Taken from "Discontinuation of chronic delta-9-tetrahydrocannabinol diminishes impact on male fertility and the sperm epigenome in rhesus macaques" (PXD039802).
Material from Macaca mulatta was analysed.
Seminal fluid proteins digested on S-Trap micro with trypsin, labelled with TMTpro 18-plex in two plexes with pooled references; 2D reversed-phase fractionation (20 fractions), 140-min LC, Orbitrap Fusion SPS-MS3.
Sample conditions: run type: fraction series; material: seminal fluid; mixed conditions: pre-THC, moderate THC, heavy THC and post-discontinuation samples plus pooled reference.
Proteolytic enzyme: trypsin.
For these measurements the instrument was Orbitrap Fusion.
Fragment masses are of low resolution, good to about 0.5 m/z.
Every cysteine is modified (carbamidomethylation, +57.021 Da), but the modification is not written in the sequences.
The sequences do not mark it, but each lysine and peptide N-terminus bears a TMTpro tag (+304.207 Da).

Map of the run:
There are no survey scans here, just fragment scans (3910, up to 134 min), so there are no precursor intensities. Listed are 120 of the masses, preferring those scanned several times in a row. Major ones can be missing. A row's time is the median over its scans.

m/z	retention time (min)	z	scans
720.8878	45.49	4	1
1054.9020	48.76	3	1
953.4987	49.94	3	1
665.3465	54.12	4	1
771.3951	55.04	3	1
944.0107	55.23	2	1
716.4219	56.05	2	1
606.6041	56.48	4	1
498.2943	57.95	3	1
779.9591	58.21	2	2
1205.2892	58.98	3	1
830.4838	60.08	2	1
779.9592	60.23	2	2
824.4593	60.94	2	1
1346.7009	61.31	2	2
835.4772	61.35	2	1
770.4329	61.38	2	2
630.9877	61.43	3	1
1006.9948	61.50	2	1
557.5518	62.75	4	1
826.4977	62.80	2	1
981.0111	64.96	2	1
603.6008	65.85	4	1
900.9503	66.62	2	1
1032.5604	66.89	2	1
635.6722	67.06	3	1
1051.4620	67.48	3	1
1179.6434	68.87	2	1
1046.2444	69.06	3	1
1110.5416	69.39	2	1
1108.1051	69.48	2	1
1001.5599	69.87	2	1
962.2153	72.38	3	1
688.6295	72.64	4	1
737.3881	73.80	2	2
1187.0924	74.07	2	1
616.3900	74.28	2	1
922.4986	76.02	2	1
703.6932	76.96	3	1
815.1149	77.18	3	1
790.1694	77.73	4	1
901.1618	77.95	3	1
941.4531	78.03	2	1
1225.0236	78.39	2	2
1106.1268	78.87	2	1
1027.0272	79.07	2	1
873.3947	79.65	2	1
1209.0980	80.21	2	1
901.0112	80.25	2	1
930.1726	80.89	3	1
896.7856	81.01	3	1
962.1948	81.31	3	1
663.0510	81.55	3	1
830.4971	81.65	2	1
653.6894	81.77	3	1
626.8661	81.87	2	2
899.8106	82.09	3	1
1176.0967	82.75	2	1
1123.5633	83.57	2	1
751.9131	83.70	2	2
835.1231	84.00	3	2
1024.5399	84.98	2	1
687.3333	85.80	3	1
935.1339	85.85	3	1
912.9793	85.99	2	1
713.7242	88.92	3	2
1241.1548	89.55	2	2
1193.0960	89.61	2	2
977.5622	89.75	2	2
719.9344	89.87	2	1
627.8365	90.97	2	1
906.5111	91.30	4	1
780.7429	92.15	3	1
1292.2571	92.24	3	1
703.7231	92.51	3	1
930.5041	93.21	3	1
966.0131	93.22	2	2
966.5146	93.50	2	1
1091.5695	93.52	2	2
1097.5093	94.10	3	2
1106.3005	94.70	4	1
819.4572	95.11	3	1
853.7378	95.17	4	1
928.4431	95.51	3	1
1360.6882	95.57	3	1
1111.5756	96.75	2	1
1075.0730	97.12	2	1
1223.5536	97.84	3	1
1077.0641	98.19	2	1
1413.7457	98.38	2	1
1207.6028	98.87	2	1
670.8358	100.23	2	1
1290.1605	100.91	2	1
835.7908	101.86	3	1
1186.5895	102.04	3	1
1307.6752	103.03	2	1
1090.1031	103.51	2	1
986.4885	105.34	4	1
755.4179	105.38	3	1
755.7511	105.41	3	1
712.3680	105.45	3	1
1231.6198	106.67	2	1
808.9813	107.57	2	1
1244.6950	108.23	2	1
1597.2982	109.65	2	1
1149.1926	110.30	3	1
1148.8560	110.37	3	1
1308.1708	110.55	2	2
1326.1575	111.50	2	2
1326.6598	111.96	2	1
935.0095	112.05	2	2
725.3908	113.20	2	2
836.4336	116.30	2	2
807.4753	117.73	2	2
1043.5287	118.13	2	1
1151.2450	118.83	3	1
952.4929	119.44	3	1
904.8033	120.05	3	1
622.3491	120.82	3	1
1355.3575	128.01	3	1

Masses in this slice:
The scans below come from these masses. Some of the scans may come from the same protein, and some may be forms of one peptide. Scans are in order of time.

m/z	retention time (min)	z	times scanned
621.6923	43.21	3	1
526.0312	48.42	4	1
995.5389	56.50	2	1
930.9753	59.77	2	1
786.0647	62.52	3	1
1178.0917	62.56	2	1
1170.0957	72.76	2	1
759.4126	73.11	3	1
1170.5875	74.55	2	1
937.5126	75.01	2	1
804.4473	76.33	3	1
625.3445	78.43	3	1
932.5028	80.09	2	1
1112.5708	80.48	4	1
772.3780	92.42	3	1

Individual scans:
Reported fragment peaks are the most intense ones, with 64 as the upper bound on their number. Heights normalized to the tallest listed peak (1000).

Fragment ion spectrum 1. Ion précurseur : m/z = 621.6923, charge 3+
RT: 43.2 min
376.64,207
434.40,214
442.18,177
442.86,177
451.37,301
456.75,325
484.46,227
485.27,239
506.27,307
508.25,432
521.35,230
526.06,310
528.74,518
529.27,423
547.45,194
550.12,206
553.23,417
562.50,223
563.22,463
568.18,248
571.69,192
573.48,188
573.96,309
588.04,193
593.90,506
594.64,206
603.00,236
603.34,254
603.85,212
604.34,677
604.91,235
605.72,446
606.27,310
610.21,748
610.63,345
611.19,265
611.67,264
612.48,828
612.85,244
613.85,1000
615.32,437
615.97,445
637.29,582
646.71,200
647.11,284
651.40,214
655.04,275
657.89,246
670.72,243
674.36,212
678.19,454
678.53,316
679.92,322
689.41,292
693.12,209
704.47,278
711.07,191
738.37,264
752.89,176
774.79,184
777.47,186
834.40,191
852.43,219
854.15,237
What each peak is:
* 451.37 = y1 +K
* 508.25 = y2 +G
* 637.29 = y3 +E
* 738.37 = y4 +T
* 852.43 = y5 +N
* 547.45 = y7^2+ +LQ
* 506.27 = b6^2+
* 563.22 = b7^2+ +N
* 613.85 = b8^2+ +T
* 678.19 = b9^2+ +E
* 442.18 = b1 or b5^2+
* 615.97 = parent-18^3+
Proposed peptide: HQTVLQNTEGK - 99%
From: Serotransferrin (TF, F7DHR8)

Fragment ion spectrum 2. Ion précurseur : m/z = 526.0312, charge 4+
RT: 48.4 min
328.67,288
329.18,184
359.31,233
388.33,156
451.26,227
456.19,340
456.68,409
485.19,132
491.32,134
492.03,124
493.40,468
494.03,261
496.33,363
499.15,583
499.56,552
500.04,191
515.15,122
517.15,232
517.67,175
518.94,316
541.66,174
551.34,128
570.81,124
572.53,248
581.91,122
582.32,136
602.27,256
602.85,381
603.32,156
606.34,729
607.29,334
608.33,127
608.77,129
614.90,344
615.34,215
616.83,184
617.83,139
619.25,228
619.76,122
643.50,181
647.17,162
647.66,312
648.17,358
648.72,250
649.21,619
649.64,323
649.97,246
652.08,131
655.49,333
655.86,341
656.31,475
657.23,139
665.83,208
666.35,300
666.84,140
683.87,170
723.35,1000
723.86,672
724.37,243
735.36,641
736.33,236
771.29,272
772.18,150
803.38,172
What each peak is:
* 359.31 = y3 +LAR
* 496.33 = y4 +H
* 656.31 = y5 +C
* 771.29 = y6 +D
* 602.27 = y7^2+ +K
* 683.87 = y8^2+ +Y
* 499.56 = y9^3+ +E
* 491.32 = b2 +SV
* 606.34 = b3 +D
* 735.36 = b4 +E
* 665.83 = b6^2+ +YK
* 723.35 = b7^2+ +D
* 803.38 = b8^2+ +C
* 607.29 = b3 13C
* 657.23 = y5 13C
* 736.33 = b4 13C
* 772.18 = y6 13C
Proposed peptide: SVDEYKDCHLAR - 99%
From: Serotransferrin (TF, F7DHR8)

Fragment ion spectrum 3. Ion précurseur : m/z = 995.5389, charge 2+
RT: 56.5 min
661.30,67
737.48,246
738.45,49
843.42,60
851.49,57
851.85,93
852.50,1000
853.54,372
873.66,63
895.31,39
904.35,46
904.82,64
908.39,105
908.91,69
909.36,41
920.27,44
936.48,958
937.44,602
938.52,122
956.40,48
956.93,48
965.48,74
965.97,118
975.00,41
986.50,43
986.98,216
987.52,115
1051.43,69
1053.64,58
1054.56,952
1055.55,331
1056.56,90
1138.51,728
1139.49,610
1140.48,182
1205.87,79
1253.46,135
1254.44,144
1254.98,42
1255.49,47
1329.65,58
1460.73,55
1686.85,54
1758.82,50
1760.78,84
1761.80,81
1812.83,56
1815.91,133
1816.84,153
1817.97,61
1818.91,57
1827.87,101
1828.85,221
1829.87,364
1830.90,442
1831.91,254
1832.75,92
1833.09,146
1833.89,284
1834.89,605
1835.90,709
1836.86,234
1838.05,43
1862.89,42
What each peak is:
* 661.30 = y5
* 936.48 = y7 +FQ
* 1051.43 = y8 +D
* 1138.51 = y9 +S
* 1253.46 = y10 +D
* 737.48 = b1 +K
* 852.50 = b2 +D
* 1054.56 = b4 +SD
* 1329.65 = b6 +FQ
* 1460.73 = b7 +M
* 851.85 = b9^2+ +NQ
* 1815.91 = b10 +L
* 908.39 = b10^2+
* 986.50 = parent-18^2+
* 987.52 = parent-17^2+
* 738.45 = b1 13C
* 853.54 = b2 13C
* 937.44 = y7 13C
* 1055.55 = b4 13C
* 1139.49 = y9 13C
* 1816.84 = b10 13C
Proposed peptide: KDSDFQMNQLR - 99%
From: Serotransferrin (TF, F7DHR8)

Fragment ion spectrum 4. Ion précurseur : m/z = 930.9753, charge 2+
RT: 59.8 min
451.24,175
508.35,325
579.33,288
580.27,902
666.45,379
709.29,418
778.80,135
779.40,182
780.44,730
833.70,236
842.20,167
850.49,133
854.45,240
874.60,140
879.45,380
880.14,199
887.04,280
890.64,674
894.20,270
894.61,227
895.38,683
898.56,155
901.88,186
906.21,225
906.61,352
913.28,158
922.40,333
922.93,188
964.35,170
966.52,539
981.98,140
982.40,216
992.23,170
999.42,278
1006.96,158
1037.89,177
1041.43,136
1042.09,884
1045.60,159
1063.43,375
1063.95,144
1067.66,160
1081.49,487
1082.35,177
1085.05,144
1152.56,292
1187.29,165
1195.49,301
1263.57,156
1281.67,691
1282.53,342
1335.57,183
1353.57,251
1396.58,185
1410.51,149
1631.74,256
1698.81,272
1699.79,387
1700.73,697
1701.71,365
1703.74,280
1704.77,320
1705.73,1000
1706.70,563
What each peak is:
* 451.24 = y1 +K
* 508.35 = y2 +G
* 579.33 = y3 +A
* 666.45 = y4 +S
* 780.44 = y5 +N
* 879.45 = y6 +V
* 966.52 = y7 +S
* 1152.56 = y8 +W
* 1281.67 = y9 +E
* 1396.58 = y10 +D
* 580.27 = b2 +CD
* 709.29 = b3 +E
* 895.38 = b4 +W
* 982.40 = b5 +S
* 1081.49 = b6 +V
* 1195.49 = b7 +N
* 1353.57 = b9 +SA
* 1410.51 = b10 +G
* 1263.57 = y9-18
* 964.35 = b5-18
* 1063.43 = b6-18
* 1335.57 = b9-18
* 922.40 = parent-18^2+
* 1082.35 = b6 13C
Proposed peptide: CDEWSVNSAGK - 99%
From: Serotransferrin (TF, F7DHR8)

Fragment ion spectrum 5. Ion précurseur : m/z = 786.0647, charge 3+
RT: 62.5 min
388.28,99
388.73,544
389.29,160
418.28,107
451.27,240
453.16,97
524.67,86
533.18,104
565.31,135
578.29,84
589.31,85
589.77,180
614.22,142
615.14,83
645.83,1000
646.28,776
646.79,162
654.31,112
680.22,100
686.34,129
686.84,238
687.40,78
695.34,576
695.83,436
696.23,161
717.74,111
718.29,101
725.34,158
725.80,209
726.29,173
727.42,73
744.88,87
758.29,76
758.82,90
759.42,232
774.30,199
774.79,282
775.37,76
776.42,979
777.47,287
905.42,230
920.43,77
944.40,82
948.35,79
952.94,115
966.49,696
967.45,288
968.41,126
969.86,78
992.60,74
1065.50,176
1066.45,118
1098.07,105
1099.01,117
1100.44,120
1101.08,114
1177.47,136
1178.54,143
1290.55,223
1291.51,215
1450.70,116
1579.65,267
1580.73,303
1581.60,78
What each peak is:
* 451.27 = y1 +K
* 565.31 = y2 +N
* 776.42 = y4 +PN
* 388.73 = y4^2+
* 905.42 = y5 +E
* 1065.50 = y6 +C
* 533.18 = y6^2+
* 1178.54 = y7 +L
* 695.34 = y9^2+ +PN
* 969.86 = y14^2+
* 418.28 = b1 +L
* 578.29 = b2 +C
* 725.34 = b3 +M[Oxidation]
* 966.49 = b6 +GPS
* 1177.47 = b8 +PN
* 589.31 = b8^2+
* 1290.55 = b9 +L
* 645.83 = b9^2+
* 1450.70 = b10 +C
* 725.80 = b10^2+
* 1579.65 = b11 +E
* 952.94 = b14^2+ +PNN
* 758.29 = y4-18
* 759.42 = y4-17
* 686.34 = y9-18^2+
* 948.35 = b6-18
* 777.47 = y4 13C
* 967.45 = b6 13C
* 1066.45 = y6 13C
* 1291.51 = b9 13C
* 1580.73 = b11 13C
Proposed peptide: LCM[Oxidation]GPSPNLCEPNNK selected as M+1 - 99%
From: Serotransferrin (TF, F7DHR8)

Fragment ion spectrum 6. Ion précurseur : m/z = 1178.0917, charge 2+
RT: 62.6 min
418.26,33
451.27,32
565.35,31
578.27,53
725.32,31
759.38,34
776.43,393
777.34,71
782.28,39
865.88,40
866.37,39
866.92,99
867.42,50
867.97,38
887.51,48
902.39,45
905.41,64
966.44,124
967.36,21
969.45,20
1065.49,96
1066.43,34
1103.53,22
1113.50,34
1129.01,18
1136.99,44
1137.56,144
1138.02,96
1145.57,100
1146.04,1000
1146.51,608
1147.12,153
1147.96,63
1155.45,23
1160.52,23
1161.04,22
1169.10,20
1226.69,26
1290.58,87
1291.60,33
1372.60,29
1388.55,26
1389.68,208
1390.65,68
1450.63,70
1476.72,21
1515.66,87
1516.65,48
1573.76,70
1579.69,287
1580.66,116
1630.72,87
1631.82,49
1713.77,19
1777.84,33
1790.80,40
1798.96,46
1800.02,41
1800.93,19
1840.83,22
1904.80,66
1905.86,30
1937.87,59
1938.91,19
What each peak is:
* 451.27 = y1 +K
* 565.35 = y2 +N
* 776.43 = y4 +PN
* 905.41 = y5 +E
* 1065.49 = y6 +C
* 1389.68 = y9 +PNL
* 1476.72 = y10 +S
* 1573.76 = y11 +P
* 1630.72 = y12 +G
* 1777.84 = y13 +M[Oxidation]
* 1937.87 = y14 +C
* 969.45 = y14^2+
* 418.26 = b1 +L
* 578.27 = b2 +C
* 725.32 = b3 +M[Oxidation]
* 782.28 = b4 +G
* 966.44 = b6 +PS
* 1290.58 = b9 +PNL
* 1450.63 = b10 +C
* 1579.69 = b11 +E
* 1790.80 = b13 +PN
* 1904.80 = b14 +N
* 759.38 = y4-17
* 887.51 = y5-18
* 1372.60 = y9-17
* 1169.10 = parent-18^2+
* 777.34 = y4 13C
* 967.36 = b6 13C
* 1066.43 = y6 13C
* 1291.60 = b9 13C
* 1390.65 = y9 13C
* 1580.66 = b11 13C
* 1631.82 = y12 13C
* 1905.86 = b14 13C
* 1938.91 = y14 13C
Proposed peptide: LCM[Oxidation]GPSPNLCEPNNK - 99%
From: Serotransferrin (TF, F7DHR8)

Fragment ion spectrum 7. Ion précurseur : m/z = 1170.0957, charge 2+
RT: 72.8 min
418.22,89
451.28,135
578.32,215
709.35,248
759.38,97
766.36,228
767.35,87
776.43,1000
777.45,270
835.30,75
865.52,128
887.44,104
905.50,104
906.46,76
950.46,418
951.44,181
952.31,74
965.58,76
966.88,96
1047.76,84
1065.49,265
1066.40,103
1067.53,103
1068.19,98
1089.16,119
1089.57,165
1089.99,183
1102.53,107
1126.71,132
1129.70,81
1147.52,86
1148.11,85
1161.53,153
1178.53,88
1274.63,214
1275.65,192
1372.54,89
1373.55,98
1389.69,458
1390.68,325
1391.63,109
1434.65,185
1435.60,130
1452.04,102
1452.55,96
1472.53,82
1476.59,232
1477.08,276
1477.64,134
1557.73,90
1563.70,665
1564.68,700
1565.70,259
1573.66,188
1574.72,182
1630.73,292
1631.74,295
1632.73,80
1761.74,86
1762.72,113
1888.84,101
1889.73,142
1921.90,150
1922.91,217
Relative to scan 6, this peptide measures about 15.99 Da lighter. The peaks in common include that scan's y1, y4, y5, y6, y9, y10, y11 and y12. Moved by the same mass: that scan's b3 to 709.35, b4 to 766.36, b6 to 950.46, b9 to 1274.63, b10 to 1434.65.
What each peak is:
* 451.28 = y1 +K
* 776.43 = y4 +PNN
* 905.50 = y5 +E
* 1065.49 = y6 +C
* 1178.53 = y7 +L
* 1389.69 = y9 +PN
* 1476.59 = y10 +S
* 1573.66 = y11 +P
* 1630.73 = y12 +G
* 1761.74 = y13 +M
* 1921.90 = y14 +C
* 418.22 = b1 +L
* 578.32 = b2 +C
* 709.35 = b3 +M
* 766.36 = b4 +G
* 950.46 = b6 +PS
* 1274.63 = b9 +PNL
* 1434.65 = b10 +C
* 1563.70 = b11 +E
* 1888.84 = b14 +PNN
* 759.38 = y4-17
* 887.44 = y5-18
* 835.30 = a5
* 767.35 = b4 13C
* 777.45 = y4 13C
* 906.46 = y5 13C
* 951.44 = b6 13C
* 1066.40 = y6 13C
* 1390.68 = y9 13C
* 1435.60 = b10 13C
* 1564.68 = b11 13C
* 1574.72 = y11 13C
* 1631.74 = y12 13C
* 1762.72 = y13 13C
* 1889.73 = b14 13C
* 1922.91 = y14 13C
Proposed peptide: LCMGPSPNLCEPNNK - 99%
From: Serotransferrin (TF, F7DHR8)

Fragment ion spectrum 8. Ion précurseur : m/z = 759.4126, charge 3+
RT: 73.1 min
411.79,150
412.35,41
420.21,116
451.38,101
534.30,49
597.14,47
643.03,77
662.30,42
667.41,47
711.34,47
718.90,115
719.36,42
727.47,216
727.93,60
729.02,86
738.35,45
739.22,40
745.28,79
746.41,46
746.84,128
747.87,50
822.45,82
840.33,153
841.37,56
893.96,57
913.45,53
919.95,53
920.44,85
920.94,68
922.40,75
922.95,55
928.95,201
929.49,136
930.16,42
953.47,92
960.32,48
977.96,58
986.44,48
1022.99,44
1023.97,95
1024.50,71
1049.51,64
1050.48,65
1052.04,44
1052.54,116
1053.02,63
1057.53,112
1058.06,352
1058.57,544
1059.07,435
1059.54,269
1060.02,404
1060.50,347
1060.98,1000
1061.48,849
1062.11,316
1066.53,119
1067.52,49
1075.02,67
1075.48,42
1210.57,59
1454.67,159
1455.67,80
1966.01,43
What each peak is:
* 451.38 = y1 +K
* 822.45 = y4 +NTR
* 411.79 = y4^2+
* 1050.48 = y6 +LD
* 1210.57 = y7 +C
* 662.30 = y8^2+ +L
* 928.95 = y12^2+
* 420.21 = b1 +D
* 711.34 = b3 +QY
* 840.33 = b4 +E
* 953.47 = b5 +L
* 1066.53 = b6 +L
* 1454.67 = b9 +CLD
* 727.93 = b9^2+
* 913.45 = b12^2+ +NTR
* 919.95 = y12-18^2+
* 1049.51 = b6-17
* 718.90 = y9^2+ or b9-18^2+
* 841.37 = b4 13C
* 1067.52 = b6 13C
* 1455.67 = b9 13C
Proposed peptide: DQYELLCLDNTRK - 99%
From: Serotransferrin (TF, F7DHR8)

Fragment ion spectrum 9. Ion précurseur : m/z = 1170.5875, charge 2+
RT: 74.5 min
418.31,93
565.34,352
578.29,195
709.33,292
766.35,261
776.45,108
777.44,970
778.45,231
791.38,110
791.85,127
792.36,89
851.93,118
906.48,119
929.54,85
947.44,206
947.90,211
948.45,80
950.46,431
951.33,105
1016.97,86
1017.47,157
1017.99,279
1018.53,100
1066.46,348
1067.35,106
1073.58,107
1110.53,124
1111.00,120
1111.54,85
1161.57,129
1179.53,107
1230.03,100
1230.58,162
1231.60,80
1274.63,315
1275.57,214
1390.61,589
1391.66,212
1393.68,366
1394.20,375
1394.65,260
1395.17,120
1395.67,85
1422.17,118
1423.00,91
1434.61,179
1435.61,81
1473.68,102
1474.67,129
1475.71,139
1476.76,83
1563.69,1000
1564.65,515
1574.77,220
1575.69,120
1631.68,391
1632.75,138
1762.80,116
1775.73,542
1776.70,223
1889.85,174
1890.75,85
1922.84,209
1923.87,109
Relative to scan 7, this peptide measures about 0.98 Da heavier. The peaks in common include that scan's b1, b2, b3, b4, b6, b9, b10 and b11.
What each peak is:
* 565.34 = y2 +NK
* 777.44 = y4 +PN[Deamidated]
* 906.48 = y5 +E
* 1066.46 = y6 +C
* 1179.53 = y7 +L
* 1390.61 = y9 +PN
* 1574.77 = y11 +PS
* 1631.68 = y12 +G
* 1762.80 = y13 +M
* 1922.84 = y14 +C
* 418.31 = b1 +L
* 578.29 = b2 +C
* 709.33 = b3 +M
* 766.35 = b4 +G
* 950.46 = b6 +PS
* 1274.63 = b9 +PNL
* 1434.61 = b10 +C
* 1563.69 = b11 +E
* 1775.73 = b13 +PN[Deamidated]
* 1889.85 = b14 +N
* 778.45 = y4 13C
* 951.33 = b6 13C
* 1067.35 = y6 13C
* 1391.66 = y9 13C
* 1435.61 = b10 13C
* 1564.65 = b11 13C
* 1575.69 = y11 13C
* 1632.75 = y12 13C
* 1776.70 = b13 13C
* 1890.75 = b14 13C
* 1923.87 = y14 13C
Proposed peptide: LCMGPSPNLCEPN[Deamidated]NK - 98%
From: Serotransferrin (TF, F7DHR8)

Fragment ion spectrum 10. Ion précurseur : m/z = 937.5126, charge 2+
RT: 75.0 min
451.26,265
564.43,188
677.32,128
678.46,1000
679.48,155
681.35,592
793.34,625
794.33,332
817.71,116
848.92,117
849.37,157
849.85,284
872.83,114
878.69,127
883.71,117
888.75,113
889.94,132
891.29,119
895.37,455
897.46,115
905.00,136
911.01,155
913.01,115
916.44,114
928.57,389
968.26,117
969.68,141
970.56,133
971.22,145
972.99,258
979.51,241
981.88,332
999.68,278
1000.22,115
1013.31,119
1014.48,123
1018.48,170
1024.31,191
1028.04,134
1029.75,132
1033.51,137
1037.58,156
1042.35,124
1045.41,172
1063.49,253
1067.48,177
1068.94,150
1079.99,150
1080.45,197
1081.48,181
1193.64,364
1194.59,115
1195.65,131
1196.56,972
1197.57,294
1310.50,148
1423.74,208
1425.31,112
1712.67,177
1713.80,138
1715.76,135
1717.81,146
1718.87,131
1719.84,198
What each peak is:
* 564.43 = y2 +LK
* 678.46 = y3 +N
* 793.34 = y4 +D
* 979.51 = y5 +W
* 1080.45 = y6 +T
* 1193.64 = y7 +L
* 681.35 = b4
* 895.37 = b6 +LT
* 1196.56 = b8 +WD
* 1310.50 = b9 +N
* 1423.74 = b10 +L
* 451.26 = y1 or a2
* 1063.49 = b7-18 or y6-17
* 928.57 = parent-18^2+
* 679.48 = y3 13C
* 1194.59 = y7 13C
* 1197.57 = b8 13C
Proposed peptide: SSSDLTWDNLK - 99%
From: Serotransferrin (TF, F7DHR8)

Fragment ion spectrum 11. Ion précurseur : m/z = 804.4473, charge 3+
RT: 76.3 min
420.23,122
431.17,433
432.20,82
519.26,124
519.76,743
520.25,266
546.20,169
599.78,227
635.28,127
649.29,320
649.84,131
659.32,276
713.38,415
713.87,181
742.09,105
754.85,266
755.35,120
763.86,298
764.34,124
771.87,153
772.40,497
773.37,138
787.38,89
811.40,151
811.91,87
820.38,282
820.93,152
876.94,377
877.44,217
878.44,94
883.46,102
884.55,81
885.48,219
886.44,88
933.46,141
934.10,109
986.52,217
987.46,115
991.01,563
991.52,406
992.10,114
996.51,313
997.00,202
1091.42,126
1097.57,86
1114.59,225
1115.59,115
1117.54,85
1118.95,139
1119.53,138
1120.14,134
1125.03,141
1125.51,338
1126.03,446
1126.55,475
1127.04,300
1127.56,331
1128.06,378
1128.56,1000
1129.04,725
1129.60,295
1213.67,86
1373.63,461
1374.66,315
What each peak is:
* 431.17 = y3 +QQR
* 546.20 = y4 +D
* 659.32 = y5 +L
* 772.40 = y6 +L
* 885.48 = y7 +L
* 986.52 = y8 +T
* 1114.59 = y9 +Q
* 1213.67 = y10 +V
* 1373.63 = y11 +C
* 996.51 = y14^2+ +KAD
* 420.23 = b1 +D
* 519.76 = b4^2+ +KAD
* 599.78 = b5^2+ +C
* 649.29 = b6^2+ +V
* 713.38 = b7^2+ +Q
* 763.86 = b8^2+ +T
* 820.38 = b9^2+ +L
* 876.94 = b10^2+ +L
* 933.46 = b11^2+ +L
* 991.01 = b12^2+ +D
* 1118.95 = b14^2+ +QQ
* 754.85 = b8-18^2+
* 811.40 = b9-18^2+
* 432.20 = y3 13C
* 773.37 = y6 13C
* 886.44 = y7 13C
* 987.46 = y8 13C
* 1115.59 = y9 13C
* 1374.66 = y11 13C
Proposed peptide: DKADCVQTLLLDQQR - 99%
From: Serotransferrin (TF, F7DHR8)

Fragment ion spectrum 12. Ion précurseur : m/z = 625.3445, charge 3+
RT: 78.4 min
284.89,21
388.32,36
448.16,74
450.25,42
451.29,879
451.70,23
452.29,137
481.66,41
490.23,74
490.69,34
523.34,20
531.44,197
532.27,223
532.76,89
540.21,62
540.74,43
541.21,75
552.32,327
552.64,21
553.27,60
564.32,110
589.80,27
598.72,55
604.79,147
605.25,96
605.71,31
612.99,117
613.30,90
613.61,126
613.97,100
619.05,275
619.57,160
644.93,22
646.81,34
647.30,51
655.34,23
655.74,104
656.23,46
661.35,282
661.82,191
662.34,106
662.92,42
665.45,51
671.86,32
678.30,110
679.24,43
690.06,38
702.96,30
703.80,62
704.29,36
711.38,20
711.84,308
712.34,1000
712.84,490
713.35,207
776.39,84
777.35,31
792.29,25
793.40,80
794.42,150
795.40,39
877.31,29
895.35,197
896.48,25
Same neutral mass as scan 10, at another charge, but 3 min later. The peaks in common include that scan's b6, y2, y3 and y4.
What each peak is:
* 451.29 = y1 +K
* 564.32 = y2 +L
* 678.30 = y3 +N
* 793.40 = y4 +D
* 490.23 = y5^2+ +W
* 540.74 = y6^2+ +T
* 794.42 = b5
* 895.35 = b6 +T
* 448.16 = b6^2+
* 598.72 = b8^2+ +WD
* 655.74 = b9^2+ +N
* 712.34 = b10^2+ +L
* 661.35 = y3-17
* 776.39 = y4-17 or b5-18
* 619.57 = parent-18^3+
* 679.24 = y3 13C
* 795.40 = b5 13C
* 896.48 = b6 13C
Proposed peptide: SSSDLTWDNLK - 99%
From: Serotransferrin (TF, F7DHR8)

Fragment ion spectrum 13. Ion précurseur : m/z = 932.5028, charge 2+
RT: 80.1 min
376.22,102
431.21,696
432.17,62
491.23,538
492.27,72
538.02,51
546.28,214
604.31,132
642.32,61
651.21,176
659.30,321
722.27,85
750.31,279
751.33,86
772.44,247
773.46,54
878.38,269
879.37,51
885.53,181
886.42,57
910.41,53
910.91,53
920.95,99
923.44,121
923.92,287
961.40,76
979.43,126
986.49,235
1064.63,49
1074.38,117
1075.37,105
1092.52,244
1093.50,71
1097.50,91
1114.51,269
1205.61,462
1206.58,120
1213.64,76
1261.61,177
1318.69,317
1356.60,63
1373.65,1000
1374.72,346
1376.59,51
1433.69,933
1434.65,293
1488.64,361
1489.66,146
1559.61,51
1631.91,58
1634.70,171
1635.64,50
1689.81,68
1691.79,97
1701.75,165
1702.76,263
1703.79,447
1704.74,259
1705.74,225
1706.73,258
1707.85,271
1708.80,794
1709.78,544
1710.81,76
Compared with scan 11, this peptide measures about 547.33 Da lighter. Shared peaks include scan 11's y4, y5, y6, y7, y8, y9, y10 and y11.
What each peak is:
* 431.21 = y3 +QQR
* 546.28 = y4 +D
* 659.30 = y5 +L
* 772.44 = y6 +L
* 885.53 = y7 +L
* 986.49 = y8 +T
* 1114.51 = y9 +Q
* 1213.64 = y10 +V
* 1373.65 = y11 +C
* 1488.64 = y12 +D
* 376.22 = b1 +A
* 491.23 = b2 +D
* 651.21 = b3 +C
* 750.31 = b4 +V
* 878.38 = b5 +Q
* 979.43 = b6 +T
* 1092.52 = b7 +L
* 1205.61 = b8 +L
* 1318.69 = b9 +L
* 1433.69 = b10 +D
* 1689.81 = b12 +QQ
* 642.32 = y5-17
* 1097.50 = y9-17
* 1356.60 = y11-17
* 961.40 = b6-18
* 722.27 = a4
* 1064.63 = a7
* 923.44 = parent-18^2+
* 432.17 = y3 13C
* 492.27 = b2 13C
* 751.33 = b4 13C
* 773.46 = y6 13C
* 879.37 = b5 13C
* 886.42 = y7 13C
* 1093.50 = b7 13C
* 1206.58 = b8 13C
* 1374.72 = y11 13C
* 1434.65 = b10 13C
* 1489.66 = y12 13C
Proposed peptide: ADCVQTLLLDQQR - 99%
From: Serotransferrin (TF, F7DHR8)

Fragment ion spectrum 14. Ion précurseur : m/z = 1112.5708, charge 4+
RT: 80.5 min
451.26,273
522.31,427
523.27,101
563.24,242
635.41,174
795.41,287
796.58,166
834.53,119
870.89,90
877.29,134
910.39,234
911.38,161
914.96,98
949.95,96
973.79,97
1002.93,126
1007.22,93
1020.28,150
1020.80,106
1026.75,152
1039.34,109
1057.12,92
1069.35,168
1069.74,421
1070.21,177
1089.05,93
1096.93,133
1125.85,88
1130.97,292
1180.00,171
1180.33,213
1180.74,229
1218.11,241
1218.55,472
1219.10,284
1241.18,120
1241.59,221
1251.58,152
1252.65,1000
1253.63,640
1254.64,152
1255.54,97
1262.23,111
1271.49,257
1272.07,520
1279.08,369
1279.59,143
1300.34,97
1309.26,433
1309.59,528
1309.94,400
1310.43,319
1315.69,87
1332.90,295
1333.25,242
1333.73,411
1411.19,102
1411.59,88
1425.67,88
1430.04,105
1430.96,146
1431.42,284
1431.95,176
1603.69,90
What each peak is:
* 451.26 = y1 +K
* 522.31 = y2 +A
* 635.41 = y3 +I
* 795.41 = y4 +C
* 910.39 = y5 +D
* 1241.59 = y8 +TTE
* 1411.19 = y20^2+
* 563.24 = b4^2+
* 870.89 = b9^2+
* 949.95 = b11^2+ +SA
* 1315.69 = b15^2+
* 1026.75 = b19^3+
* 1603.69 = b20^2+ +E
* 1069.74 = b20^3+
* 1218.55 = b24^3+
* 1309.59 = b26^3+ +CI
* 1333.25 = b27^3+ +A
* 523.27 = y2 13C
* 796.58 = y4 13C
* 911.38 = y5 13C
Proposed peptide: LKCDEWSVNSAGKIECESAETTEDCIAK - 99%
From: Serotransferrin (TF, F7DHR8)

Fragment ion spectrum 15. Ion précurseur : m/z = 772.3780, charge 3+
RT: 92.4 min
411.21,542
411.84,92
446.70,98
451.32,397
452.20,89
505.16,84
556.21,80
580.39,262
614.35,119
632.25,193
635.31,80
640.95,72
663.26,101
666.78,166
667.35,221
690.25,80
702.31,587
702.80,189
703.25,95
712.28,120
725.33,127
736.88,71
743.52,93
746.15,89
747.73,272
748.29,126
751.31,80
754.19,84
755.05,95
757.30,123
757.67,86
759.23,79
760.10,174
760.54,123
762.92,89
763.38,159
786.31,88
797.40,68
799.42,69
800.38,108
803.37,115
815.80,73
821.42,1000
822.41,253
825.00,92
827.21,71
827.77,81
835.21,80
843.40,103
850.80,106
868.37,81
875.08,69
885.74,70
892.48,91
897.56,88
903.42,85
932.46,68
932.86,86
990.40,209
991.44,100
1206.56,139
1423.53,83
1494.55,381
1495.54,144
What each peak is:
* 451.32 = y1 +K
* 580.39 = y2 +E
* 667.35 = y3 +S
* 821.42 = y5 +PG
* 411.21 = y5^2+
* 892.48 = y6 +A
* 446.70 = y6^2+
* 663.26 = y10^2+
* 736.88 = y11^2+ +F
* 875.08 = y13^2+ +EF
* 932.46 = y14^2+ +D
* 843.40 = b4
* 990.40 = b5 +F
* 1206.56 = b7 +SE
* 632.25 = b8^2+ +G
* 1423.53 = b9 +C
* 712.28 = b9^2+
* 1494.55 = b10 +A
* 747.73 = b10^2+
* 825.00 = b12^2+ +PG
* 868.37 = b13^2+ +S
* 815.80 = b12-18^2+
* 822.41 = y5 13C
* 991.44 = b5 13C
* 1495.54 = b10 13C
Proposed peptide: FDEFFSEGCAPGSEK - 99%
From: Serotransferrin (TF, F7DHR8)

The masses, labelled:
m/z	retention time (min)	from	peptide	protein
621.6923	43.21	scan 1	HQTVLQNTEGK	Serotransferrin (F7DHR8)
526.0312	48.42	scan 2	SVDEYKDCHLAR	Serotransferrin (F7DHR8)
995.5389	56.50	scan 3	KDSDFQMNQLR	Serotransferrin (F7DHR8)
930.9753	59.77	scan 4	CDEWSVNSAGK	Serotransferrin (F7DHR8)
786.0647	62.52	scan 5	LCM[Oxidation]GPSPNLCEPNNK selected as M+1	Serotransferrin (F7DHR8)
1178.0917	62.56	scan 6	LCM[Oxidation]GPSPNLCEPNNK	Serotransferrin (F7DHR8)
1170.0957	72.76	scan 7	LCMGPSPNLCEPNNK	Serotransferrin (F7DHR8)
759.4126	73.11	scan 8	DQYELLCLDNTRK	Serotransferrin (F7DHR8)
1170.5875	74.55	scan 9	LCMGPSPNLCEPN[Deamidated]NK	Serotransferrin (F7DHR8)
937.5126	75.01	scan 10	SSSDLTWDNLK	Serotransferrin (F7DHR8)
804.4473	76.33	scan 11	DKADCVQTLLLDQQR	Serotransferrin (F7DHR8)
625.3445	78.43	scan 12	SSSDLTWDNLK	Serotransferrin (F7DHR8)
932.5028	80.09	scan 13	ADCVQTLLLDQQR	Serotransferrin (F7DHR8)
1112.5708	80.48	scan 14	LKCDEWSVNSAGKIECESAETTEDCIAK	Serotransferrin (F7DHR8)
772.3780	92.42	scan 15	FDEFFSEGCAPGSEK	Serotransferrin (F7DHR8)

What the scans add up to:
- Scans 1, 2, 3, 4, 5, 6, 7, 8, 9, 10, 11, 12, 13, 14 and 15: 11 peptides of Serotransferrin (TF, F7DHR8). These scans cover residues 122-132, 240-264, 372-399, 454-464, 495-509, 516-530, 554-564 and 611-625 of its 698 residues.